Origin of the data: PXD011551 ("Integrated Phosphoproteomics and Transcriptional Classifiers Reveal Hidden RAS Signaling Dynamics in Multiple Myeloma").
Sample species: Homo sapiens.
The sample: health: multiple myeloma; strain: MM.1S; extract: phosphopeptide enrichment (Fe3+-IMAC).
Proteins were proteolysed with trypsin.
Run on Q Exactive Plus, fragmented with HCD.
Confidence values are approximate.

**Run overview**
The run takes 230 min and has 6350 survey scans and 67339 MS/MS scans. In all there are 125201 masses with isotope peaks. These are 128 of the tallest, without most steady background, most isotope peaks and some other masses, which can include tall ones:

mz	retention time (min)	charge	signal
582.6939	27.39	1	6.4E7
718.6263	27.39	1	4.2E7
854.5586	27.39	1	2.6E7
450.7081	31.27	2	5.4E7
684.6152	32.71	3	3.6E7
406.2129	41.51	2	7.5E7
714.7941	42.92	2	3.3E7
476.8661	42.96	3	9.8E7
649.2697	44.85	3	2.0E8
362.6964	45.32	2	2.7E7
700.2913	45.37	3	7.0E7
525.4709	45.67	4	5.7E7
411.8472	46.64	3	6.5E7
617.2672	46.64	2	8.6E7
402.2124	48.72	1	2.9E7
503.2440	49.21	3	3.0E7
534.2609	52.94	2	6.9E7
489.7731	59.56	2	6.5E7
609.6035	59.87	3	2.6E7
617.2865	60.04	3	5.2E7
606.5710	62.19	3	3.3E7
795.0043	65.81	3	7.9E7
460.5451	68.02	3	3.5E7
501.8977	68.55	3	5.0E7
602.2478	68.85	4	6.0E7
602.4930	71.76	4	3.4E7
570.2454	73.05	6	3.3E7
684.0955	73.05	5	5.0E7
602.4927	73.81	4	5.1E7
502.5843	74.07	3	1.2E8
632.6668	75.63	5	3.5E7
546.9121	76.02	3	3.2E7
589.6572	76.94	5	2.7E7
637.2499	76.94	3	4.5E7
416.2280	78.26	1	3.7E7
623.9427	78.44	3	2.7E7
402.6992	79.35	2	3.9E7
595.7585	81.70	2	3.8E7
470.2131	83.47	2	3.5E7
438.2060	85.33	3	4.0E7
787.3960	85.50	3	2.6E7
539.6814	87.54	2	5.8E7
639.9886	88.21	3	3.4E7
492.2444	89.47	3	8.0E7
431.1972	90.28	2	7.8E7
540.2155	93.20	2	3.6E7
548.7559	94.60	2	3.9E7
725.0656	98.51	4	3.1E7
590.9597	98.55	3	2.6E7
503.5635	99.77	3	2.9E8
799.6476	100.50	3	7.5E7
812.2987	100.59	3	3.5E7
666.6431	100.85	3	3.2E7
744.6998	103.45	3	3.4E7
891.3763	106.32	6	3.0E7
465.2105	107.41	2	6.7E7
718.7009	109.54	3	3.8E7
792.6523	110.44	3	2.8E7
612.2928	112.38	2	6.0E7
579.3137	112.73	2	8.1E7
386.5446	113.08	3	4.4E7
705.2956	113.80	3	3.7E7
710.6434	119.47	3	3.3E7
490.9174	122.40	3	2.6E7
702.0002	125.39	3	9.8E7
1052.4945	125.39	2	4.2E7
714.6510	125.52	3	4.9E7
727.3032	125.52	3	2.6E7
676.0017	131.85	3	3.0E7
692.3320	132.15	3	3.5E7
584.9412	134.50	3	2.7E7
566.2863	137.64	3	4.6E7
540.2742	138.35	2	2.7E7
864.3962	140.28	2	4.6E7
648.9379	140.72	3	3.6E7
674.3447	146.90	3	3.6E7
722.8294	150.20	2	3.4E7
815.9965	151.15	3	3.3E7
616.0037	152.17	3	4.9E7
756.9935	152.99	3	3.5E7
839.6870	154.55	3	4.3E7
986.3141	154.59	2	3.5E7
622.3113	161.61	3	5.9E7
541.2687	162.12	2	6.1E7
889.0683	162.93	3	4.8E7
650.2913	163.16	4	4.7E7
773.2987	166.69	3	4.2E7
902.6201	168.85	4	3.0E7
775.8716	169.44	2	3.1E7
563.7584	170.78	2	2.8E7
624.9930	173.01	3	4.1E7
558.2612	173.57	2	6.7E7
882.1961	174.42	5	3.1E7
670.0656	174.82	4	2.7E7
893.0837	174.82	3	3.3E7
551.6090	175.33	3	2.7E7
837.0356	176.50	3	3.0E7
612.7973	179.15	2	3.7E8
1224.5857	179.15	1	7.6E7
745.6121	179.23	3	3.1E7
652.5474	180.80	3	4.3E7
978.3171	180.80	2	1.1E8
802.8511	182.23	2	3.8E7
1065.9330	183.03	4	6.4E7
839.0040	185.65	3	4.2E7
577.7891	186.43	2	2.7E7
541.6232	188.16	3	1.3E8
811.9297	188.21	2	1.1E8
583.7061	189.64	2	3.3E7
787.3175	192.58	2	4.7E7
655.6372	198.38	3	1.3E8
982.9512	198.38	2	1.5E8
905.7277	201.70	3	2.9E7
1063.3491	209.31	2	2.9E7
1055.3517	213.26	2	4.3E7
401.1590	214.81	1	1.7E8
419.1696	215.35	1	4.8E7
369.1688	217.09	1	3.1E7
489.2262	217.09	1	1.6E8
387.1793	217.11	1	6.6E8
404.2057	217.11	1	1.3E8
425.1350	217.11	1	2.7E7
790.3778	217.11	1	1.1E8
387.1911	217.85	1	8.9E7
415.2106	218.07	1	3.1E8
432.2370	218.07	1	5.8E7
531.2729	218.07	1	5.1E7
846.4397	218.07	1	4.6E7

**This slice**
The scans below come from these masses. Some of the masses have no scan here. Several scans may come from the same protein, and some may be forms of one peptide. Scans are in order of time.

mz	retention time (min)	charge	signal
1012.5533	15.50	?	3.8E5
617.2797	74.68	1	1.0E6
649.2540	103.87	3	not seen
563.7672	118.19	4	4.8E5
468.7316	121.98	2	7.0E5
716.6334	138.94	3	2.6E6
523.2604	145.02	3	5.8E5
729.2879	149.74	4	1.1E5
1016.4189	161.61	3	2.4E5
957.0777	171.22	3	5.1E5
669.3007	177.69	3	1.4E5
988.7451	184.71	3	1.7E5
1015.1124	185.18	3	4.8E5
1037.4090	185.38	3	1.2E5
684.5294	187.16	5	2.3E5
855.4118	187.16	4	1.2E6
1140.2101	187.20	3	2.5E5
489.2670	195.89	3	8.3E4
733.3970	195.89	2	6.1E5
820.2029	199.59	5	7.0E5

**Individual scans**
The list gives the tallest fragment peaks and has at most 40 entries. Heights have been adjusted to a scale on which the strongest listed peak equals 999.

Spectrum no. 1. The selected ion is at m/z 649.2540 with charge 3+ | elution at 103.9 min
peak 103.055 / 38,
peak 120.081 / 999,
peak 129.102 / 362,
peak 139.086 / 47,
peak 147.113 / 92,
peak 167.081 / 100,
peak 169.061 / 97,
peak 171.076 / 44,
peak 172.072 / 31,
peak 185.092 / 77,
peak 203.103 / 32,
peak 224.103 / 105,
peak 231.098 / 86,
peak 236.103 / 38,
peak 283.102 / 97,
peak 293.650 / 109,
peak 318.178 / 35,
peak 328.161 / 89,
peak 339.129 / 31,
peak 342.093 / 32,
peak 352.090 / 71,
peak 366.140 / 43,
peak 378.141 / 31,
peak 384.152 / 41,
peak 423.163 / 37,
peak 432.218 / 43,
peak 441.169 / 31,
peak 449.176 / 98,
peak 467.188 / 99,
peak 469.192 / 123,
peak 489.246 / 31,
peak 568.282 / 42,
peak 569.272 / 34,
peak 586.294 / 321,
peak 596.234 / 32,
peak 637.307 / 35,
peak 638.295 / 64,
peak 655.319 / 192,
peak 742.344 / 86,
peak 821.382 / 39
Best match: EGNTTEDDFPSS(ph)PGNGNK [90%]
Source protein: Pre-mRNA-splicing regulator WTAP (WTAP, Q15007)
Matched peaks:
peak 103.055 / 38 (?),
peak 120.081 / 999 (imm. F),
peak 129.102 / 362 (y1-H2O),
peak 139.086 / 47 (?),
peak 147.113 / 92 (y1),
peak 167.081 / 100 (internal PS-H2O),
peak 169.061 / 97 (b2-H2O),
peak 171.076 / 44 (?),
peak 172.072 / 31 (internal GN),
peak 185.092 / 77 (internal PS),
peak 203.103 / 32 (internal TT),
peak 224.103 / 105 (?),
peak 231.098 / 86 (internal TE),
peak 236.103 / 38 (?),
peak 283.102 / 97 (b3-H2O),
peak 293.650 / 109 (y6^2+),
peak 318.178 / 35 (y3),
peak 328.161 / 89 (y7-H3PO4^2+),
peak 339.129 / 31 (?),
peak 342.093 / 32 (?),
peak 352.090 / 71 (internal PSS(ph)),
peak 366.140 / 43 (?),
peak 378.141 / 31 (?),
peak 384.152 / 41 (b4-H2O),
peak 423.163 / 37 (?),
peak 432.218 / 43 (y4),
peak 441.169 / 31 (?),
peak 449.176 / 98 (?),
peak 467.188 / 99 (?),
peak 469.192 / 123 (y9^2+),
peak 489.246 / 31 (y5),
peak 568.282 / 42 (?),
peak 569.272 / 34 (y6-NH3),
peak 586.294 / 321 (y6),
peak 596.234 / 32 (?),
peak 637.307 / 35 (?),
peak 638.295 / 64 (?),
peak 655.319 / 192 (y7-H3PO4),
peak 742.344 / 86 (y8-H3PO4),
peak 821.382 / 39 (?)

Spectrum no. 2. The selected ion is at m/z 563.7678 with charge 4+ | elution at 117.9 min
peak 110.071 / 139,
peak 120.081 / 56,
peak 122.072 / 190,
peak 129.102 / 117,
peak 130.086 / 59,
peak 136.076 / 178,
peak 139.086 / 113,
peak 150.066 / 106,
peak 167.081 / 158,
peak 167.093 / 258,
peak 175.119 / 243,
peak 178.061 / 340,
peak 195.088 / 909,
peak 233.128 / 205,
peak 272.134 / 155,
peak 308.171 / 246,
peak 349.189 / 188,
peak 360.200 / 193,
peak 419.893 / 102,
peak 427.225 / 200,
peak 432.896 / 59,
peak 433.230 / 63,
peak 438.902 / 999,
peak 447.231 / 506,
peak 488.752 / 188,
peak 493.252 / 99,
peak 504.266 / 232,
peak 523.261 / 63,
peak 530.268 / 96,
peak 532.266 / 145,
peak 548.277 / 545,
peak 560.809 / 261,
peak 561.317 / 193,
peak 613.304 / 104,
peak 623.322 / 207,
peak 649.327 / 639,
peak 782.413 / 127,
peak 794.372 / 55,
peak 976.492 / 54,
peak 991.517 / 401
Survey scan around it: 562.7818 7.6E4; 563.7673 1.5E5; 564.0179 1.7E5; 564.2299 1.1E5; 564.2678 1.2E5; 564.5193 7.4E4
Best match: GHLSRPEAQSLS(ph)PYTTSANR [80%]; alternatively GHLSRPEAQS(ph)LSPYTTSANR [15%]
Positional isomers that this scan does not fully resolve.
Source protein: Metastasis-associated protein MTA2 (MTA2, O94776)
Matched peaks for the first candidate:
peak 110.071 / 139 (imm. H),
peak 120.081 / 56 (?),
peak 122.072 / 190 (?),
peak 129.102 / 117 (?),
peak 130.086 / 59 (?),
peak 136.076 / 178 (imm. Y),
peak 139.086 / 113 (?),
peak 150.066 / 106 (?),
peak 167.081 / 158 (?),
peak 167.093 / 258 (a2),
peak 175.119 / 243 (y1),
peak 178.061 / 340 (?),
peak 195.088 / 909 (b2),
peak 233.128 / 205 (?),
peak 272.134 / 155 (y2-NH3),
peak 308.171 / 246 (b3),
peak 349.189 / 188 (?),
peak 360.200 / 193 (y3),
peak 419.893 / 102 (?),
peak 427.225 / 200 (?),
peak 432.896 / 59 (?),
peak 433.230 / 63 (?),
peak 438.902 / 999 (?),
peak 447.231 / 506 (y4),
peak 488.752 / 188 (b9^2+),
peak 493.252 / 99 (?),
peak 504.266 / 232 (?),
peak 523.261 / 63 (b10-H2O^2+),
peak 530.268 / 96 (y5-H2O),
peak 532.266 / 145 (b10^2+),
peak 548.277 / 545 (y5),
peak 560.809 / 261 (?),
peak 561.317 / 193 (?),
peak 613.304 / 104 (?),
peak 623.322 / 207 (b12-H3PO4^2+),
peak 649.327 / 639 (y6),
peak 782.413 / 127 (?),
peak 794.372 / 55 (y7-H2O),
peak 976.492 / 54 (b9),
peak 991.517 / 401 (?)

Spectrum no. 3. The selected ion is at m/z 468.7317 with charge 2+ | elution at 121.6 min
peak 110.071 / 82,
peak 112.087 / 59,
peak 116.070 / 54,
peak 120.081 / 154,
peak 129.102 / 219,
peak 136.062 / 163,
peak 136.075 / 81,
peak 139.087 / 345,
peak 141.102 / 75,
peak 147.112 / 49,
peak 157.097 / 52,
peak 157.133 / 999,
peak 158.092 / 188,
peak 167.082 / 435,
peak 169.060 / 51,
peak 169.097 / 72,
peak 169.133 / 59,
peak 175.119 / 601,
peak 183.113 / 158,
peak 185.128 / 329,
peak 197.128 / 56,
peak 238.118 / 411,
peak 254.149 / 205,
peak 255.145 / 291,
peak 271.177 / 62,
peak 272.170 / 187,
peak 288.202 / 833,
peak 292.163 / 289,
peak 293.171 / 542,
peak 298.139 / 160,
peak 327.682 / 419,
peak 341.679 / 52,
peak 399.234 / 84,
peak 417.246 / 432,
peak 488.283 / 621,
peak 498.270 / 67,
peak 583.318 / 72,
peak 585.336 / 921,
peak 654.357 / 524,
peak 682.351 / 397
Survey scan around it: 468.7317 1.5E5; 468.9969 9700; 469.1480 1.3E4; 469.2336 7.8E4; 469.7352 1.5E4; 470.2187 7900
Best match: ALS(ph)PAELR [99%]
Source protein: Protein scribble homolog (SCRIB, Q14160)
Matched peaks:
peak 110.071 / 82 (?),
peak 112.087 / 59 (imm. R-NH3),
peak 116.070 / 54 (?),
peak 120.081 / 154 (?),
peak 129.102 / 219 (?),
peak 136.062 / 163 (?),
peak 136.075 / 81 (?),
peak 139.087 / 345 (?),
peak 141.102 / 75 (internal PA-CO),
peak 147.112 / 49 (?),
peak 157.097 / 52 (?),
peak 157.133 / 999 (a2),
peak 158.092 / 188 (y1-NH3),
peak 167.082 / 435 (?),
peak 169.060 / 51 (?),
peak 169.097 / 72 (internal PA),
peak 169.133 / 59 (?),
peak 175.119 / 601 (y1),
peak 183.113 / 158 (?),
peak 185.128 / 329 (b2),
peak 197.128 / 56 (?),
peak 238.118 / 411 (?),
peak 254.149 / 205 (b3-H3PO4),
peak 255.145 / 291 (?),
peak 271.177 / 62 (y2-NH3),
peak 272.170 / 187 (?),
peak 288.202 / 833 (y2),
peak 292.163 / 289 (?),
peak 293.171 / 542 (y5^2+),
peak 298.139 / 160 (internal PAE),
peak 327.682 / 419 (y6-H3PO4^2+),
peak 341.679 / 52 (?),
peak 399.234 / 84 (y3-H2O),
peak 417.246 / 432 (y3),
peak 488.283 / 621 (y4),
peak 498.270 / 67 (?),
peak 583.318 / 72 (?),
peak 585.336 / 921 (y5),
peak 654.357 / 524 (y6-H3PO4),
peak 682.351 / 397 (?)

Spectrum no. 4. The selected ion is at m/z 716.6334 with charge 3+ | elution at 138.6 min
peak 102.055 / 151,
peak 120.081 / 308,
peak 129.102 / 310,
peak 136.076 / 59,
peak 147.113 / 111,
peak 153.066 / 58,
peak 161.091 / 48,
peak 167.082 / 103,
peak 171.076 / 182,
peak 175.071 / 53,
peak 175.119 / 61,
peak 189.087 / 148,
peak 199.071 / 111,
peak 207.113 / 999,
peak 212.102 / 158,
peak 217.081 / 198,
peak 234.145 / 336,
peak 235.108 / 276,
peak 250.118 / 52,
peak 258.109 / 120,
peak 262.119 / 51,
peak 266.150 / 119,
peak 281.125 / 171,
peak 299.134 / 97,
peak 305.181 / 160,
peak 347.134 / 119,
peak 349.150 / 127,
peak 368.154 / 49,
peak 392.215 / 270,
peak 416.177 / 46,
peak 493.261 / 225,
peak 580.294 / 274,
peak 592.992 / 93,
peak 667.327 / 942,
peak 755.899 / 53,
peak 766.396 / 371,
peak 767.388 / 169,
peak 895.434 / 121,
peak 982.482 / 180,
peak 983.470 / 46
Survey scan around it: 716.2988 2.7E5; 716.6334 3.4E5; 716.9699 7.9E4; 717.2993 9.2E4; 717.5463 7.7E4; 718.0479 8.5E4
Best match: SFNYS(ph)PNSSTSEVSSTSASK via the M+1 peak [70%]; alternatively SFNYSPNS(ph)STSEVSSTSASK via the M+1 peak [15%]; alternatively SFNYSPNSS(ph)TSEVSSTSASK via the M+1 peak [10%]
Positional isomers that this scan does not fully resolve.
Source protein: Regulation of nuclear pre-mRNA domain-containing protein 2 (RPRD2, Q5VT52)
Matched peaks for the first candidate:
peak 102.055 / 151 (imm. E),
peak 120.081 / 308 (imm. F),
peak 129.102 / 310 (y1-H2O),
peak 136.076 / 59 (imm. Y),
peak 147.113 / 111 (y1),
peak 153.066 / 58 (?),
peak 161.091 / 48 (internal ST-CO),
peak 167.082 / 103 (?),
peak 171.076 / 182 (internal ST-H2O),
peak 175.071 / 53 (internal SS),
peak 175.119 / 61 (?),
peak 189.087 / 148 (internal ST),
peak 199.071 / 111 (internal SE-H2O),
peak 207.113 / 999 (a2),
peak 212.102 / 158 (internal PN),
peak 217.081 / 198 (internal SE),
peak 234.145 / 336 (y2),
peak 235.108 / 276 (b2),
peak 250.118 / 52 (?),
peak 258.109 / 120 (?),
peak 262.119 / 51 (internal FN),
peak 266.150 / 119 (?),
peak 281.125 / 171 (internal PNS-H2O),
peak 299.134 / 97 (internal PNS),
peak 305.181 / 160 (y3),
peak 347.134 / 119 (?),
peak 349.150 / 127 (b3),
peak 368.154 / 49 (?),
peak 392.215 / 270 (y4),
peak 416.177 / 46 (?),
peak 493.261 / 225 (y5),
peak 580.294 / 274 (y6),
peak 592.992 / 93 (?),
peak 667.327 / 942 (y7),
peak 755.899 / 53 (?),
peak 766.396 / 371 (y8),
peak 767.388 / 169 (?),
peak 895.434 / 121 (y9),
peak 982.482 / 180 (?),
peak 983.470 / 46 (?)

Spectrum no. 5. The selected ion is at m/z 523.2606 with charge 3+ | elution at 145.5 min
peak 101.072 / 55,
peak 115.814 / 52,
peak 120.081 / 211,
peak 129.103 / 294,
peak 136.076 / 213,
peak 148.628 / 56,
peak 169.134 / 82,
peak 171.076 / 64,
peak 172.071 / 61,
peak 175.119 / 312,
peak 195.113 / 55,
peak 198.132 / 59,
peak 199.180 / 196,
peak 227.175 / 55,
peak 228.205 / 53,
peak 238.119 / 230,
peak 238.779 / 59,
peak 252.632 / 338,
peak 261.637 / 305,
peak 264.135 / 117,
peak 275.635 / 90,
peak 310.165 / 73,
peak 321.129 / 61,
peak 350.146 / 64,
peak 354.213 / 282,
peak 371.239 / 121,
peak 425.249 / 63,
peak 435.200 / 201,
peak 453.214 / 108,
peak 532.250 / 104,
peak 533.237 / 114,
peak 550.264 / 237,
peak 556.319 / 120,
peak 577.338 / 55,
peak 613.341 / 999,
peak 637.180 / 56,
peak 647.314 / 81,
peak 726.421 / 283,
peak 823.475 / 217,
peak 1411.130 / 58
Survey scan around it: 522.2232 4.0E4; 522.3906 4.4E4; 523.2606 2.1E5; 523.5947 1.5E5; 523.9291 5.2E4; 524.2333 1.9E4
Best match: QSPAS(ph)PPPLGGGAPVR [75%]; alternatively QS(ph)PASPPPLGGGAPVR [20%]
Positional isomers that this scan does not fully resolve.
Source protein: Protein scribble homolog (SCRIB, Q14160)
Matched peaks for the first candidate:
peak 101.072 / 55 (a1),
peak 115.814 / 52 (?),
peak 120.081 / 211 (?),
peak 129.103 / 294 (?),
peak 136.076 / 213 (?),
peak 148.628 / 56 (?),
peak 169.134 / 82 (?),
peak 171.076 / 64 (?),
peak 172.071 / 61 (internal GGG),
peak 175.119 / 312 (y1),
peak 195.113 / 55 (internal PP),
peak 198.132 / 59 (?),
peak 199.180 / 196 (?),
peak 227.175 / 55 (?),
peak 228.205 / 53 (?),
peak 238.119 / 230 (?),
peak 238.779 / 59 (?),
peak 252.632 / 338 (?),
peak 261.637 / 305 (?),
peak 264.135 / 117 (?),
peak 275.635 / 90 (?),
peak 310.165 / 73 (?),
peak 321.129 / 61 (?),
peak 350.146 / 64 (?),
peak 354.213 / 282 (y3-NH3),
peak 371.239 / 121 (y3),
peak 425.249 / 63 (y4-NH3),
peak 435.200 / 201 (?),
peak 453.214 / 108 (b5-H3PO4),
peak 532.250 / 104 (?),
peak 533.237 / 114 (?),
peak 550.264 / 237 (b6-H3PO4),
peak 556.319 / 120 (y6),
peak 577.338 / 55 (?),
peak 613.341 / 999 (y7),
peak 637.180 / 56 (?),
peak 647.314 / 81 (b7-H3PO4),
peak 726.421 / 283 (y8),
peak 823.475 / 217 (y9),
peak 1411.130 / 58 (?)

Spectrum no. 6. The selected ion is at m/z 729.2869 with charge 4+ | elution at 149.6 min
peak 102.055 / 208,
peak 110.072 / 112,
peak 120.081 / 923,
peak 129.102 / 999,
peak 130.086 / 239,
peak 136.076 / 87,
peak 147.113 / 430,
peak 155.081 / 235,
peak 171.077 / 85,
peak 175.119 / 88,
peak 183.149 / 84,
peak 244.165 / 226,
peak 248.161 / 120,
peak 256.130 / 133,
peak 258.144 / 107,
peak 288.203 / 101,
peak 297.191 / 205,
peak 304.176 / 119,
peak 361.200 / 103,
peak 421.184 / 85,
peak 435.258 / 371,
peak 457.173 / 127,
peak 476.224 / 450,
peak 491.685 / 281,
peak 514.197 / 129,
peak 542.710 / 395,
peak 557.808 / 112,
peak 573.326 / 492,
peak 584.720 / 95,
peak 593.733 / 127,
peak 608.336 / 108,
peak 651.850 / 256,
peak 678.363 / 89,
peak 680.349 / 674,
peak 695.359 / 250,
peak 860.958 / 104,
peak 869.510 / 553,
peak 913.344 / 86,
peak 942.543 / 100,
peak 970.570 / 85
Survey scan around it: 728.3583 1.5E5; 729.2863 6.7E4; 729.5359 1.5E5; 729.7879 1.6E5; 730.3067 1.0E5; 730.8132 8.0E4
Best match: RFGDS(ph)S(ph)DS(ph)DNGFSSTGSTPAKPTVEK [65%]
Source protein: m7GpppN-mRNA hydrolase (DCP2, Q8IU60), if the peptide is right
Matched peaks:
peak 102.055 / 208 (imm. E),
peak 110.072 / 112 (?),
peak 120.081 / 923 (imm. F),
peak 129.102 / 999 (y1-H2O),
peak 130.086 / 239 (y1-NH3),
peak 136.076 / 87 (?),
peak 147.113 / 430 (y1),
peak 155.081 / 235 (?),
peak 171.077 / 85 (?),
peak 175.119 / 88 (?),
peak 183.149 / 84 (?),
peak 244.165 / 226 (?),
peak 248.161 / 120 (?),
peak 256.130 / 133 (?),
peak 258.144 / 107 (y2-H2O),
peak 288.203 / 101 (?),
peak 297.191 / 205 (internal PAK),
peak 304.176 / 119 (b2),
peak 361.200 / 103 (b3),
peak 421.184 / 85 (?),
peak 435.258 / 371 (y8^2+),
peak 457.173 / 127 (?),
peak 476.224 / 450 (b4),
peak 491.685 / 281 (?),
peak 514.197 / 129 (?),
peak 542.710 / 395 (?),
peak 557.808 / 112 (y11^2+),
peak 573.326 / 492 (y5),
peak 584.720 / 95 (?),
peak 593.733 / 127 (?),
peak 608.336 / 108 (y12^2+),
peak 651.850 / 256 (y13^2+),
peak 678.363 / 89 (?),
peak 680.349 / 674 (?),
peak 695.359 / 250 (y14^2+),
peak 860.958 / 104 (?),
peak 869.510 / 553 (y8),
peak 913.344 / 86 (?),
peak 942.543 / 100 (?),
peak 970.570 / 85 (y9)

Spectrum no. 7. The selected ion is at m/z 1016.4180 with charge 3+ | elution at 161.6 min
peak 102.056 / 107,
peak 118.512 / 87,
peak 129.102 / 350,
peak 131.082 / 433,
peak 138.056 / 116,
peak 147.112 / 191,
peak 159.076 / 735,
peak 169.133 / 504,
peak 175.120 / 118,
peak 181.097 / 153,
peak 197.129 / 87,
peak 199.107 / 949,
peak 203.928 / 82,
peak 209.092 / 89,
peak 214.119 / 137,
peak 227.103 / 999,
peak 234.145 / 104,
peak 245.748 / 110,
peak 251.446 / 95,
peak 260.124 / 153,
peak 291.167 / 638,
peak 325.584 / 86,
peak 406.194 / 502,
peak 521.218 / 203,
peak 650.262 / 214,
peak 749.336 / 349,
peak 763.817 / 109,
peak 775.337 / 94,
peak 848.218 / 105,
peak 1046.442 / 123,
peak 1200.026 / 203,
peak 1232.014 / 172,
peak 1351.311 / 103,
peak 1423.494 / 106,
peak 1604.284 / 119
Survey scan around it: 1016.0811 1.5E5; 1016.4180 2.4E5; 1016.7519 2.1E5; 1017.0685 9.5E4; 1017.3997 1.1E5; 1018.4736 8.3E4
Best match: SATPEPVTDNRDVEDM(ox)ELS(ph)DVEDDGSK via the M+1 peak [75%]; alternatively SATPEPVT(ph)DNRDVEDM(ox)ELSDVEDDGSK via the M+1 peak [15%]
Positional isomers that this scan does not fully resolve.
Source protein: Regulation of nuclear pre-mRNA domain-containing protein 2 (RPRD2, Q5VT52)
Matched peaks for the first candidate:
peak 102.056 / 107 (imm. E),
peak 118.512 / 87 (?),
peak 129.102 / 350 (y1-H2O),
peak 131.082 / 433 (a2),
peak 138.056 / 116 (?),
peak 147.112 / 191 (y1),
peak 159.076 / 735 (b2),
peak 169.133 / 504 (internal PV-CO),
peak 175.120 / 118 (?),
peak 181.097 / 153 (internal TP-H2O),
peak 197.129 / 87 (internal PV),
peak 199.107 / 949 (internal TP),
peak 203.928 / 82 (?),
peak 209.092 / 89 (internal PE-H2O),
peak 214.119 / 137 (?),
peak 227.103 / 999 (internal PE),
peak 234.145 / 104 (y2),
peak 245.748 / 110 (?),
peak 251.446 / 95 (?),
peak 260.124 / 153 (b3),
peak 291.167 / 638 (y3),
peak 325.584 / 86 (?),
peak 406.194 / 502 (y4),
peak 521.218 / 203 (y5),
peak 650.262 / 214 (y6),
peak 749.336 / 349 (y7),
peak 763.817 / 109 (?),
peak 775.337 / 94 (?),
peak 848.218 / 105 (?),
peak 1046.442 / 123 (?),
peak 1200.026 / 203 (?),
peak 1232.014 / 172 (y22-H3PO4^2+),
peak 1351.311 / 103 (?),
peak 1423.494 / 106 (?),
peak 1604.284 / 119 (?)

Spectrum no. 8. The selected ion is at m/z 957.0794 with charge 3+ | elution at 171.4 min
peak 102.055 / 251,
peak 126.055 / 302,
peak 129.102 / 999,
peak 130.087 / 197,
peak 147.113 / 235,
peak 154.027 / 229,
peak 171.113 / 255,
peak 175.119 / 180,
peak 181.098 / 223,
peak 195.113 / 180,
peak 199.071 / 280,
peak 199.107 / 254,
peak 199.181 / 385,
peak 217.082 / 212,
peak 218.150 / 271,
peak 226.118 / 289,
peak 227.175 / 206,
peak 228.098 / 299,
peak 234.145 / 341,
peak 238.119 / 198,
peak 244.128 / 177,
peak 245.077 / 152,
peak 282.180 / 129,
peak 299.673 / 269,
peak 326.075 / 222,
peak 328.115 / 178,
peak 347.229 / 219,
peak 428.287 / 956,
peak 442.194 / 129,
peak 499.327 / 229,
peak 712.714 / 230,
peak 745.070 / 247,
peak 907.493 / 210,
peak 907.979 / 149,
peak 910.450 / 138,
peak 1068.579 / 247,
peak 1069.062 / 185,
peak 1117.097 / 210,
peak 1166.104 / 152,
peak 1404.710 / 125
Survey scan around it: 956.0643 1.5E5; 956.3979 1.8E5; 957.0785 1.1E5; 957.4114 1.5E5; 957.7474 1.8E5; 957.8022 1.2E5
Best match: SGT(ph)PTQDEMMDKPTSSSVDTM(ox)SLLSK [25%]; alternatively S(ph)GTPTQDEMMDKPTSSSVDTM(ox)SLLSK [10%]; alternatively SGTPTQDEMMDKPTSS(ph)SVDTM(ox)SLLSK [5%]; alternatively SGTPTQDEMMDKPTSSS(ph)VDTM(ox)SLLSK [5%]
Positional isomers that this scan does not fully resolve.
Source protein: Regulation of nuclear pre-mRNA domain-containing protein 2 (RPRD2, Q5VT52), if the peptide is right
Matched peaks for the first candidate:
peak 102.055 / 251 (imm. E),
peak 126.055 / 302 (?),
peak 129.102 / 999 (y1-H2O),
peak 130.087 / 197 (y1-NH3),
peak 147.113 / 235 (y1),
peak 154.027 / 229 (?),
peak 171.113 / 255 (?),
peak 175.119 / 180 (?),
peak 181.098 / 223 (?),
peak 195.113 / 180 (?),
peak 199.071 / 280 (?),
peak 199.107 / 254 (?),
peak 199.181 / 385 (?),
peak 217.082 / 212 (?),
peak 218.150 / 271 (?),
peak 226.118 / 289 (?),
peak 227.175 / 206 (?),
peak 228.098 / 299 (b3-H3PO4),
peak 234.145 / 341 (y2),
peak 238.119 / 198 (?),
peak 244.128 / 177 (?),
peak 245.077 / 152 (?),
peak 282.180 / 129 (?),
peak 299.673 / 269 (?),
peak 326.075 / 222 (b3),
peak 328.115 / 178 (?),
peak 347.229 / 219 (y3),
peak 428.287 / 956 (?),
peak 442.194 / 129 (?),
peak 499.327 / 229 (?),
peak 712.714 / 230 (?),
peak 745.070 / 247 (?),
peak 907.493 / 210 (?),
peak 907.979 / 149 (?),
peak 910.450 / 138 (y8),
peak 1068.579 / 247 (?),
peak 1069.062 / 185 (?),
peak 1117.097 / 210 (?),
peak 1166.104 / 152 (?),
peak 1404.710 / 125 (?)

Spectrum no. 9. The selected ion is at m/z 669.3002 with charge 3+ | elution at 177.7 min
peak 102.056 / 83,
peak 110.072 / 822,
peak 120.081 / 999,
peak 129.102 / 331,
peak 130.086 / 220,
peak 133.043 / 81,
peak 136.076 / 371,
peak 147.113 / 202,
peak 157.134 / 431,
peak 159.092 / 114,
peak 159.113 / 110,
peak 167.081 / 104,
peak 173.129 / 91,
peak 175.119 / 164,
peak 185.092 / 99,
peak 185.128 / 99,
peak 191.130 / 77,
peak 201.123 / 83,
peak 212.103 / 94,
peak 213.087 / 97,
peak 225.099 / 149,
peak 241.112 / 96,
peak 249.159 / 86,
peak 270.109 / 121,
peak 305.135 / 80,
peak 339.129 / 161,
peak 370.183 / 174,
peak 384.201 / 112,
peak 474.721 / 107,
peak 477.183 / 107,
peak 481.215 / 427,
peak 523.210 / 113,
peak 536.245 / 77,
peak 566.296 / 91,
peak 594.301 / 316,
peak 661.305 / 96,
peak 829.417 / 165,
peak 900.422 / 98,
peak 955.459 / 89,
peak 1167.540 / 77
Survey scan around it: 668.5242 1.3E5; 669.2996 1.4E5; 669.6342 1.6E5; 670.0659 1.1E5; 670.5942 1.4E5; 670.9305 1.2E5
Best match: HSQQLFPDGS(ph)PGDQWVK [90%]
Source protein: m7GpppN-mRNA hydrolase (DCP2, Q8IU60)
Matched peaks:
peak 102.056 / 83 (?),
peak 110.072 / 822 (imm. H),
peak 120.081 / 999 (imm. F),
peak 129.102 / 331 (y1-H2O),
peak 130.086 / 220 (y1-NH3),
peak 133.043 / 81 (?),
peak 136.076 / 371 (?),
peak 147.113 / 202 (y1),
peak 157.134 / 431 (?),
peak 159.092 / 114 (imm. W),
peak 159.113 / 110 (?),
peak 167.081 / 104 (?),
peak 173.129 / 91 (?),
peak 175.119 / 164 (?),
peak 185.092 / 99 (internal PD-CO),
peak 185.128 / 99 (?),
peak 191.130 / 77 (?),
peak 201.123 / 83 (?),
peak 212.103 / 94 (?),
peak 213.087 / 97 (internal PD),
peak 225.099 / 149 (b2),
peak 241.112 / 96 (b4^2+),
peak 249.159 / 86 (?),
peak 270.109 / 121 (internal PDG),
peak 305.135 / 80 (?),
peak 339.129 / 161 (?),
peak 370.183 / 174 (?),
peak 384.201 / 112 (?),
peak 474.721 / 107 (?),
peak 477.183 / 107 (?),
peak 481.215 / 427 (b4),
peak 523.210 / 113 (?),
peak 536.245 / 77 (?),
peak 566.296 / 91 (?),
peak 594.301 / 316 (b5),
peak 661.305 / 96 (?),
peak 829.417 / 165 (y7),
peak 900.422 / 98 (?),
peak 955.459 / 89 (y9-H3PO4),
peak 1167.540 / 77 (y11-H3PO4)

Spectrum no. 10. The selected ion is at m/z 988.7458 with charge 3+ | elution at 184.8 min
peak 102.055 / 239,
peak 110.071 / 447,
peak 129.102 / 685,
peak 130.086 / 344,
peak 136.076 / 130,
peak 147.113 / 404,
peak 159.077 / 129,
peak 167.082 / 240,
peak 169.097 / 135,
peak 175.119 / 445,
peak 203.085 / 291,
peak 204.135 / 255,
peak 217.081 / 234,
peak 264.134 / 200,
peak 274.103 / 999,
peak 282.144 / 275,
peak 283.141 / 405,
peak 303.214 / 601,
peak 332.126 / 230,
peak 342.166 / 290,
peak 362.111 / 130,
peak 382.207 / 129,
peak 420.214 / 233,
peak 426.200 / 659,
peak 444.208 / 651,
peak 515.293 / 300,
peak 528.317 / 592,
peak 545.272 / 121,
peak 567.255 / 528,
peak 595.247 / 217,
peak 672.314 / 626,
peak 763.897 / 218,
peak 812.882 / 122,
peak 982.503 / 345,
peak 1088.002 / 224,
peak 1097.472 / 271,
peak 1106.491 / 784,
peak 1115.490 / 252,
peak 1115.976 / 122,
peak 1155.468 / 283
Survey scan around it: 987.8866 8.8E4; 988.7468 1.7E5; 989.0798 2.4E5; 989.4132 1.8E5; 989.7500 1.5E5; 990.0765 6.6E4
Best match: MAESPC(cam)S(ph)PSGQQPPSPPS(ph)PDELPANVK [45%]; alternatively MAES(ph)PC(cam)SPSGQQPPSPPS(ph)PDELPANVK [25%]; alternatively MAESPC(cam)SPS(ph)GQQPPSPPS(ph)PDELPANVK [10%]
Positional isomers that this scan does not fully resolve.
Source protein: Protein scribble homolog (SCRIB, Q14160), if the peptide is right
Matched peaks for the first candidate:
peak 102.055 / 239 (imm. E),
peak 110.071 / 447 (?),
peak 129.102 / 685 (y1-H2O),
peak 130.086 / 344 (y1-NH3),
peak 136.076 / 130 (?),
peak 147.113 / 404 (y1),
peak 159.077 / 129 (?),
peak 167.082 / 240 (?),
peak 169.097 / 135 (?),
peak 175.119 / 445 (?),
peak 203.085 / 291 (b2),
peak 204.135 / 255 (?),
peak 217.081 / 234 (?),
peak 264.134 / 200 (internal PPS-H2O),
peak 274.103 / 999 (?),
peak 282.144 / 275 (internal PPS),
peak 283.141 / 405 (internal PAN),
peak 303.214 / 601 (?),
peak 332.126 / 230 (b3),
peak 342.166 / 290 (?),
peak 362.111 / 130 (internal PPS(ph)),
peak 382.207 / 129 (internal PANV),
peak 420.214 / 233 (?),
peak 426.200 / 659 (?),
peak 444.208 / 651 (?),
peak 515.293 / 300 (?),
peak 528.317 / 592 (y5),
peak 545.272 / 121 (?),
peak 567.255 / 528 (?),
peak 595.247 / 217 (?),
peak 672.314 / 626 (y12^2+),
peak 763.897 / 218 (y15-H3PO4^2+),
peak 812.882 / 122 (y15^2+),
peak 982.503 / 345 (?),
peak 1088.002 / 224 (?),
peak 1097.472 / 271 (?),
peak 1106.491 / 784 (?),
peak 1115.490 / 252 (?),
peak 1115.976 / 122 (?),
peak 1155.468 / 283 (?)

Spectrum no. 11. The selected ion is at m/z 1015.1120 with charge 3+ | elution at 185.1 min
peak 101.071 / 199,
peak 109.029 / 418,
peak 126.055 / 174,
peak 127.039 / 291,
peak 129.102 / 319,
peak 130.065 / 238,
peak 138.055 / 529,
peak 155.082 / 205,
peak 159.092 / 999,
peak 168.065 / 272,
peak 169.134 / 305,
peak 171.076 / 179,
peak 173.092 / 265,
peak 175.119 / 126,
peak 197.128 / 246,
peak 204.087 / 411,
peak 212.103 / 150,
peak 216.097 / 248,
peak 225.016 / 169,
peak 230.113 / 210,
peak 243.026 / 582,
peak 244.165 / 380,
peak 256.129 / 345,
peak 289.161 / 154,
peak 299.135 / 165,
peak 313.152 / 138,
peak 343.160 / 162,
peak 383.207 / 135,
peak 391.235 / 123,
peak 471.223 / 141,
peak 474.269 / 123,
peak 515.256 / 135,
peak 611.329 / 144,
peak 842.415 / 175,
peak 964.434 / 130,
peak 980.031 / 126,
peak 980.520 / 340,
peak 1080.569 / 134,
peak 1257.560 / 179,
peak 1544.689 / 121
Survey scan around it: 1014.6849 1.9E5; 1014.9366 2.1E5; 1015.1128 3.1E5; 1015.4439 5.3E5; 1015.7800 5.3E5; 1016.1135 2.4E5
Best match: ATTSQATQTEPVWSEAGWGDSGSHT(ph)FPK [75%]; alternatively ATTSQATQTEPVWSEAGWGDSGS(ph)HTFPK [5%]; alternatively ATTSQATQTEPVWSEAGWGDS(ph)GSHTFPK [5%]
Positional isomers that this scan does not fully resolve.
Source protein: Ras guanyl-releasing protein 3 (RASGRP3, Q8IV61)
Matched peaks for the first candidate:
peak 101.071 / 199 (imm. Q),
peak 109.029 / 418 (?),
peak 126.055 / 174 (?),
peak 127.039 / 291 (?),
peak 129.102 / 319 (y1-H2O),
peak 130.065 / 238 (?),
peak 138.055 / 529 (?),
peak 155.082 / 205 (b2-H2O),
peak 159.092 / 999 (imm. W),
peak 168.065 / 272 (?),
peak 169.134 / 305 (?),
peak 171.076 / 179 (?),
peak 173.092 / 265 (b2),
peak 175.119 / 126 (?),
peak 197.128 / 246 (?),
peak 204.087 / 411 (?),
peak 212.103 / 150 (?),
peak 216.097 / 248 (?),
peak 225.016 / 169 (?),
peak 230.113 / 210 (?),
peak 243.026 / 582 (?),
peak 244.165 / 380 (y2),
peak 256.129 / 345 (b3-H2O),
peak 289.161 / 154 (?),
peak 299.135 / 165 (?),
peak 313.152 / 138 (?),
peak 343.160 / 162 (b4-H2O),
peak 383.207 / 135 (internal PVW),
peak 391.235 / 123 (y3),
peak 471.223 / 141 (b5-H2O),
peak 474.269 / 123 (y4-H3PO4),
peak 515.256 / 135 (?),
peak 611.329 / 144 (y5-H3PO4),
peak 842.415 / 175 (y8-H3PO4),
peak 964.434 / 130 (?),
peak 980.031 / 126 (?),
peak 980.520 / 340 (?),
peak 1080.569 / 134 (?),
peak 1257.560 / 179 (y12-H3PO4),
peak 1544.689 / 121 (y15-H3PO4)

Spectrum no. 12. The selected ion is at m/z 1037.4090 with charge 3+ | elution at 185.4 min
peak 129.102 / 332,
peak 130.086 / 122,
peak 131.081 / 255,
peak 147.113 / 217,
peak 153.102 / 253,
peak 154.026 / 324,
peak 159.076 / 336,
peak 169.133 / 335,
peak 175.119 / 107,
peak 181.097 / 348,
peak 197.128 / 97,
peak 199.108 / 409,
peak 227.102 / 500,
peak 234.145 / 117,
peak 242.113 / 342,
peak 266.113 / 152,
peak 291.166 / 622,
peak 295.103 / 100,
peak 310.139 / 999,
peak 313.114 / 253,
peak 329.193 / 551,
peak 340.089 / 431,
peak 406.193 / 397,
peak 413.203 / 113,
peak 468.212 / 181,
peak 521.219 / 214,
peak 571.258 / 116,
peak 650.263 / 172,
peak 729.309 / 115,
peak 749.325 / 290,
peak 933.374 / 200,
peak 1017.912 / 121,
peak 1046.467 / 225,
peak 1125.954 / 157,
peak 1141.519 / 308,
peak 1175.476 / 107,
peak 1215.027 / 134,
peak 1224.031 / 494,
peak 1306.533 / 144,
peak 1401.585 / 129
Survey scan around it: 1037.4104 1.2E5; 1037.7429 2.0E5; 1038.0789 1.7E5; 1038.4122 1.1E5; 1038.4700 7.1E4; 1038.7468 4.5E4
Best match: SAT(ph)PEPVTDNRDVEDMELS(ph)DVEDDGSK [95%]
Source protein: Regulation of nuclear pre-mRNA domain-containing protein 2 (RPRD2, Q5VT52)
Matched peaks:
peak 129.102 / 332 (y1-H2O),
peak 130.086 / 122 (y1-NH3),
peak 131.081 / 255 (a2),
peak 147.113 / 217 (y1),
peak 153.102 / 253 (?),
peak 154.026 / 324 (?),
peak 159.076 / 336 (b2),
peak 169.133 / 335 (internal PV-CO),
peak 175.119 / 107 (?),
peak 181.097 / 348 (?),
peak 197.128 / 97 (internal PV),
peak 199.108 / 409 (internal PE-CO),
peak 227.102 / 500 (internal PE),
peak 234.145 / 117 (y2),
peak 242.113 / 342 (b3-H3PO4),
peak 266.113 / 152 (?),
peak 291.166 / 622 (y3),
peak 295.103 / 100 (?),
peak 310.139 / 999 (?),
peak 313.114 / 253 (?),
peak 329.193 / 551 (?),
peak 340.089 / 431 (b3),
peak 406.193 / 397 (y4),
peak 413.203 / 113 (internal PVTD),
peak 468.212 / 181 (b5-H3PO4),
peak 521.219 / 214 (y5),
peak 571.258 / 116 (?),
peak 650.263 / 172 (y6),
peak 729.309 / 115 (?),
peak 749.325 / 290 (y7),
peak 933.374 / 200 (y9-H3PO4),
peak 1017.912 / 121 (?),
peak 1046.467 / 225 (y10-H3PO4),
peak 1125.954 / 157 (?),
peak 1141.519 / 308 (?),
peak 1175.476 / 107 (?),
peak 1215.027 / 134 (?),
peak 1224.031 / 494 (y22-H3PO4^2+),
peak 1306.533 / 144 (?),
peak 1401.585 / 129 (?)

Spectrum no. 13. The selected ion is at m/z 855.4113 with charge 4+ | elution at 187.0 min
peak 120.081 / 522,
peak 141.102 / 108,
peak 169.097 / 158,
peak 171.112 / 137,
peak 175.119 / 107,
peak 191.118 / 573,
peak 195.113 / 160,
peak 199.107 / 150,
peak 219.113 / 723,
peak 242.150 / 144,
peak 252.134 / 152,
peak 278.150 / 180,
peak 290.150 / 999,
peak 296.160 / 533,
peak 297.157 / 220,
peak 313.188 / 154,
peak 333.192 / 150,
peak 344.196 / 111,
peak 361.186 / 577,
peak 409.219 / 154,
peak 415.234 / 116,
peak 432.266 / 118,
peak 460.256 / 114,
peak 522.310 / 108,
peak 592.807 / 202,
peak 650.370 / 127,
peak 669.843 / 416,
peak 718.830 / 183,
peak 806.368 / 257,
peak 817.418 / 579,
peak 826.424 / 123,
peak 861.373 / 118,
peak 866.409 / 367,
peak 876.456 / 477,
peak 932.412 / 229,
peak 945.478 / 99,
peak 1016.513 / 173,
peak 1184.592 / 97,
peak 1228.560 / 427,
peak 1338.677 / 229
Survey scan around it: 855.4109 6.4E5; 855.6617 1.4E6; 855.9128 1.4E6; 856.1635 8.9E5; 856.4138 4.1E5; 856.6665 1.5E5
Best match: AFAAVPTSHPPEDAPAQPPTPGPAAS(ph)PEQLSFR [90%]
Source protein: Protein scribble homolog (SCRIB, Q14160)
Matched peaks:
peak 120.081 / 522 (imm. F),
peak 141.102 / 108 (internal AP-CO),
peak 169.097 / 158 (internal AP),
peak 171.112 / 137 (internal AV),
peak 175.119 / 107 (y1),
peak 191.118 / 573 (a2),
peak 195.113 / 160 (internal PP),
peak 199.107 / 150 (internal PT),
peak 219.113 / 723 (b2),
peak 242.150 / 144 (internal QL),
peak 252.134 / 152 (internal PGP),
peak 278.150 / 180 (internal PPT-H2O),
peak 290.150 / 999 (b3),
peak 296.160 / 533 (internal PPT),
peak 297.157 / 220 (internal PAQ),
peak 313.188 / 154 (?),
peak 333.192 / 150 (a4),
peak 344.196 / 111 (?),
peak 361.186 / 577 (b4),
peak 409.219 / 154 (y3),
peak 415.234 / 116 (?),
peak 432.266 / 118 (?),
peak 460.256 / 114 (b5),
peak 522.310 / 108 (?),
peak 592.807 / 202 (y11-H3PO4^2+),
peak 650.370 / 127 (?),
peak 669.843 / 416 (y13-H3PO4^2+),
peak 718.830 / 183 (y13^2+),
peak 806.368 / 257 (?),
peak 817.418 / 579 (y16-H3PO4^2+),
peak 826.424 / 123 (?),
peak 861.373 / 118 (?),
peak 866.409 / 367 (y16^2+),
peak 876.456 / 477 (y7),
peak 932.412 / 229 (?),
peak 945.478 / 99 (y8-H3PO4),
peak 1016.513 / 173 (y9-H3PO4),
peak 1184.592 / 97 (?),
peak 1228.560 / 427 (?),
peak 1338.677 / 229 (y13-H3PO4)

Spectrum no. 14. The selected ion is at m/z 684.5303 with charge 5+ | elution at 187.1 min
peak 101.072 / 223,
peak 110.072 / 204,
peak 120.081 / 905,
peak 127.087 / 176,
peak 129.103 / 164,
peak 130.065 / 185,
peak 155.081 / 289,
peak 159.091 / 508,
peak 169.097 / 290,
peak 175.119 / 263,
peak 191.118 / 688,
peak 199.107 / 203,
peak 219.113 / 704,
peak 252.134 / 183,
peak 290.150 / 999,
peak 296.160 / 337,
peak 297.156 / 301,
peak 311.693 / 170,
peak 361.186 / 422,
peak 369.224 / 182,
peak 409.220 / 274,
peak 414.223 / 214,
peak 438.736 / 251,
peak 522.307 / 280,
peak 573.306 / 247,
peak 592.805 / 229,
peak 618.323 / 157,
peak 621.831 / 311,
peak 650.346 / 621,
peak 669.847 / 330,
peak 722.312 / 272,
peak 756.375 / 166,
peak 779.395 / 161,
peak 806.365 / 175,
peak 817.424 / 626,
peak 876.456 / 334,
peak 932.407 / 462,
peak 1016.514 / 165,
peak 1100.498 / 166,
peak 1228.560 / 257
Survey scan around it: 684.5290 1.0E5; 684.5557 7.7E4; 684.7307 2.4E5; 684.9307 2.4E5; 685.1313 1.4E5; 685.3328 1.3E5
The same neutral mass as scan 13, in a different charge state and at about the same time. Recurring here: scan 13's b2, b3, b4, y1, y3 and y7.
Best match: AFAAVPTSHPPEDAPAQPPTPGPAAS(ph)PEQLSFR [90%]
Source protein: Protein scribble homolog (SCRIB, Q14160)
Matched peaks:
peak 101.072 / 223 (imm. Q),
peak 110.072 / 204 (imm. H),
peak 120.081 / 905 (imm. F),
peak 127.087 / 176 (internal PG-CO),
peak 129.103 / 164 (?),
peak 130.065 / 185 (?),
peak 155.081 / 289 (internal PG),
peak 159.091 / 508 (?),
peak 169.097 / 290 (internal AP),
peak 175.119 / 263 (y1),
peak 191.118 / 688 (a2),
peak 199.107 / 203 (internal PT),
peak 219.113 / 704 (b2),
peak 252.134 / 183 (internal PGP),
peak 290.150 / 999 (b3),
peak 296.160 / 337 (internal PPT),
peak 297.156 / 301 (internal PAQ),
peak 311.693 / 170 (?),
peak 361.186 / 422 (b4),
peak 369.224 / 182 (?),
peak 409.220 / 274 (y3),
peak 414.223 / 214 (?),
peak 438.736 / 251 (y7^2+),
peak 522.307 / 280 (y4),
peak 573.306 / 247 (?),
peak 592.805 / 229 (y11-H3PO4^2+),
peak 618.323 / 157 (?),
peak 621.831 / 311 (?),
peak 650.346 / 621 (?),
peak 669.847 / 330 (y13-H3PO4^2+),
peak 722.312 / 272 (?),
peak 756.375 / 166 (?),
peak 779.395 / 161 (y6),
peak 806.365 / 175 (?),
peak 817.424 / 626 (y16-H3PO4^2+),
peak 876.456 / 334 (y7),
peak 932.407 / 462 (?),
peak 1016.514 / 165 (y9-H3PO4),
peak 1100.498 / 166 (?),
peak 1228.560 / 257 (?)

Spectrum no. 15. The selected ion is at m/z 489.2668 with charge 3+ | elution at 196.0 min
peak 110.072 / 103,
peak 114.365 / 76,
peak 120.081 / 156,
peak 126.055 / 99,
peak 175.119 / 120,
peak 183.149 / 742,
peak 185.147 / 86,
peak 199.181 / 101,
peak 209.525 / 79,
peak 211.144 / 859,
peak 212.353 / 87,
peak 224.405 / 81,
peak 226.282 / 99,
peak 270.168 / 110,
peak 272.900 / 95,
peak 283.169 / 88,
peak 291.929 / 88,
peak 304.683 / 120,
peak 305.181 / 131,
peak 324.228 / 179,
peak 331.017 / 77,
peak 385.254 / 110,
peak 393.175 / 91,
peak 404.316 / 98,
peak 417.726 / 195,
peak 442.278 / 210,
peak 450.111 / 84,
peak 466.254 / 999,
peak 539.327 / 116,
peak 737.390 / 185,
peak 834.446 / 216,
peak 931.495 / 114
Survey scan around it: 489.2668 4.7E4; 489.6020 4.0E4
Best match: LPLLPPES(ph)PGPLR [99%]
Source protein: Protein scribble homolog (SCRIB, Q14160)
Matched peaks:
peak 110.072 / 103 (?),
peak 114.365 / 76 (?),
peak 120.081 / 156 (?),
peak 126.055 / 99 (?),
peak 175.119 / 120 (y1),
peak 183.149 / 742 (a2),
peak 185.147 / 86 (?),
peak 199.181 / 101 (?),
peak 209.525 / 79 (?),
peak 211.144 / 859 (b2),
peak 212.353 / 87 (?),
peak 224.405 / 81 (?),
peak 226.282 / 99 (?),
peak 270.168 / 110 (y5^2+),
peak 272.900 / 95 (?),
peak 283.169 / 88 (?),
peak 291.929 / 88 (?),
peak 304.683 / 120 (y6-H3PO4^2+),
peak 305.181 / 131 (?),
peak 324.228 / 179 (b3),
peak 331.017 / 77 (?),
peak 385.254 / 110 (y3),
peak 393.175 / 91 (?),
peak 404.316 / 98 (?),
peak 417.726 / 195 (y8-H3PO4^2+),
peak 442.278 / 210 (y4),
peak 450.111 / 84 (?),
peak 466.254 / 999 (y9-H3PO4^2+),
peak 539.327 / 116 (y5),
peak 737.390 / 185 (y7-H3PO4),
peak 834.446 / 216 (y8-H3PO4),
peak 931.495 / 114 (y9-H3PO4)

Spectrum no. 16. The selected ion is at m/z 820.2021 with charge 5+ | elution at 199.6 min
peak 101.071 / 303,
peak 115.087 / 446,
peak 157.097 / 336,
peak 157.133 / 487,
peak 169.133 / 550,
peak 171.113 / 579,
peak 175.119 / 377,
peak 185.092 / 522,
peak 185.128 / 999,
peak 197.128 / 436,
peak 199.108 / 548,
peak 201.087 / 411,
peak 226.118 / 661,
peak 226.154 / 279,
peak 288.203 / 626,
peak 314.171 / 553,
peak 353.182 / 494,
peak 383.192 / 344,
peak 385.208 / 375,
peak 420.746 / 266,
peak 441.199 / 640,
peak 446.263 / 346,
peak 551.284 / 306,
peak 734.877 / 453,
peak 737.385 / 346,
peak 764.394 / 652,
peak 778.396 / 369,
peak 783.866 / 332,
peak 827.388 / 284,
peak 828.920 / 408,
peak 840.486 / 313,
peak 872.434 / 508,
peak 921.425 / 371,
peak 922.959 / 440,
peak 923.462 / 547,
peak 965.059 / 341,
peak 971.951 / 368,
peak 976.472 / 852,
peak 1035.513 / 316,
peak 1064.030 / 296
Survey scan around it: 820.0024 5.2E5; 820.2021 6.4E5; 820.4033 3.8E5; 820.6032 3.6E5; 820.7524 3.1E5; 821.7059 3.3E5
Best match: LAEAPSPAPTPSPTPVEDLGPQTSTSPGRLS(ph)PDFAEELR via the M+2 peak [90%]
Source protein: a variant or close relative of Protein scribble homolog (SCRIB, Q14160)
Matched peaks:
peak 101.071 / 303 (imm. Q),
peak 115.087 / 446 (?),
peak 157.097 / 336 (internal PS-CO),
peak 157.133 / 487 (a2),
peak 169.133 / 550 (internal PV-CO),
peak 171.113 / 579 (internal LG),
peak 175.119 / 377 (y1),
peak 185.092 / 522 (internal PS),
peak 185.128 / 999 (b2),
peak 197.128 / 436 (internal PV),
peak 199.108 / 548 (internal PT),
peak 201.087 / 411 (internal AE),
peak 226.118 / 661 (internal PQ),
peak 226.154 / 279 (?),
peak 288.203 / 626 (y2),
peak 314.171 / 553 (b3),
peak 353.182 / 494 (internal APSP),
peak 383.192 / 344 (internal PTPS),
peak 385.208 / 375 (b4),
peak 420.746 / 266 (?),
peak 441.199 / 640 (internal PVED),
peak 446.263 / 346 (?),
peak 551.284 / 306 (b6-H2O),
peak 734.877 / 453 (y13-H3PO4^2+),
peak 737.385 / 346 (b8),
peak 764.394 / 652 (y6),
peak 778.396 / 369 (y14-H3PO4^2+),
peak 783.866 / 332 (y13^2+),
peak 827.388 / 284 (y14^2+),
peak 828.920 / 408 (y15-H3PO4^2+),
peak 840.486 / 313 (?),
peak 872.434 / 508 (y16-H3PO4^2+),
peak 921.425 / 371 (y16^2+),
peak 922.959 / 440 (y17-H3PO4^2+),
peak 923.462 / 547 (y17-H3PO4^2+ isotope),
peak 965.059 / 341 (?),
peak 971.951 / 368 (y17^2+),
peak 976.472 / 852 (y8),
peak 1035.513 / 316 (y19-H3PO4^2+),
peak 1064.030 / 296 (y20-H3PO4^2+)

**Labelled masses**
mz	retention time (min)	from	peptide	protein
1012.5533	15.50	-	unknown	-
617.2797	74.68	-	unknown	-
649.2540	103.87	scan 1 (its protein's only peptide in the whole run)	EGNTTEDDFPSS(ph)PGNGNK	WTAP (rests on one peptide)
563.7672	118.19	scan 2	GHLSRPEAQSLS(ph)PYTTSANR (site uncertain)	MTA2
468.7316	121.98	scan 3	ALS(ph)PAELR	SCRIB
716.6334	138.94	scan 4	SFNYS(ph)PNSSTSEVSSTSASK via the M+1 peak (site uncertain)	RPRD2
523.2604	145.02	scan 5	QSPAS(ph)PPPLGGGAPVR (site uncertain)	SCRIB
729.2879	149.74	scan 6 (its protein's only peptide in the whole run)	RFGDS(ph)S(ph)DS(ph)DNGFSSTGSTPAKPTVEK (uncertain)	DCP2, if the peptide is right (rests on one peptide)
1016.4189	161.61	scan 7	SATPEPVTDNRDVEDM(ox)ELS(ph)DVEDDGSK via the M+1 peak (site uncertain)	RPRD2
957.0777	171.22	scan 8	SGT(ph)PTQDEMMDKPTSSSVDTM(ox)SLLSK (only a guess)	RPRD2, if the peptide is right
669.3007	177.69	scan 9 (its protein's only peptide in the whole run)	HSQQLFPDGS(ph)PGDQWVK	DCP2 (rests on one peptide)
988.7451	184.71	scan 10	MAESPC(cam)S(ph)PSGQQPPSPPS(ph)PDELPANVK (only a guess)	SCRIB, if the peptide is right
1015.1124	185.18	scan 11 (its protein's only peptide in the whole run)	ATTSQATQTEPVWSEAGWGDSGSHT(ph)FPK (site uncertain)	RASGRP3 (rests on one peptide)
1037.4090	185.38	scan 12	SAT(ph)PEPVTDNRDVEDMELS(ph)DVEDDGSK	RPRD2
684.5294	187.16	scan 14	AFAAVPTSHPPEDAPAQPPTPGPAAS(ph)PEQLSFR	SCRIB
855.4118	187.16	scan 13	AFAAVPTSHPPEDAPAQPPTPGPAAS(ph)PEQLSFR	SCRIB
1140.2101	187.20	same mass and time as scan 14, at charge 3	AFAAVPTSHPPEDAPAQPPTPGPAAS(ph)PEQLSFR	SCRIB
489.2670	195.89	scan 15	LPLLPPES(ph)PGPLR	SCRIB
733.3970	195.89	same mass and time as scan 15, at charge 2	LPLLPPES(ph)PGPLR	SCRIB
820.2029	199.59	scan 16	LAEAPSPAPTPSPTPVEDLGPQTSTSPGRLS(ph)PDFAEELR via the M+2 peak	a variant or close relative of SCRIB

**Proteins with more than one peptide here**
- Scans 3, 5, 13, 14, 15 and 16: 5 peptides of Protein scribble homolog (SCRIB, Q14160) or of its close relatives. Scan 10 may belong here too.
- Scans 4, 7 and 12: 2 peptides of Regulation of nuclear pre-mRNA domain-containing protein 2 (RPRD2, Q5VT52). These scans cover residues 356-382 and 589-608 of its 1461 residues. Scan 8 may belong here too.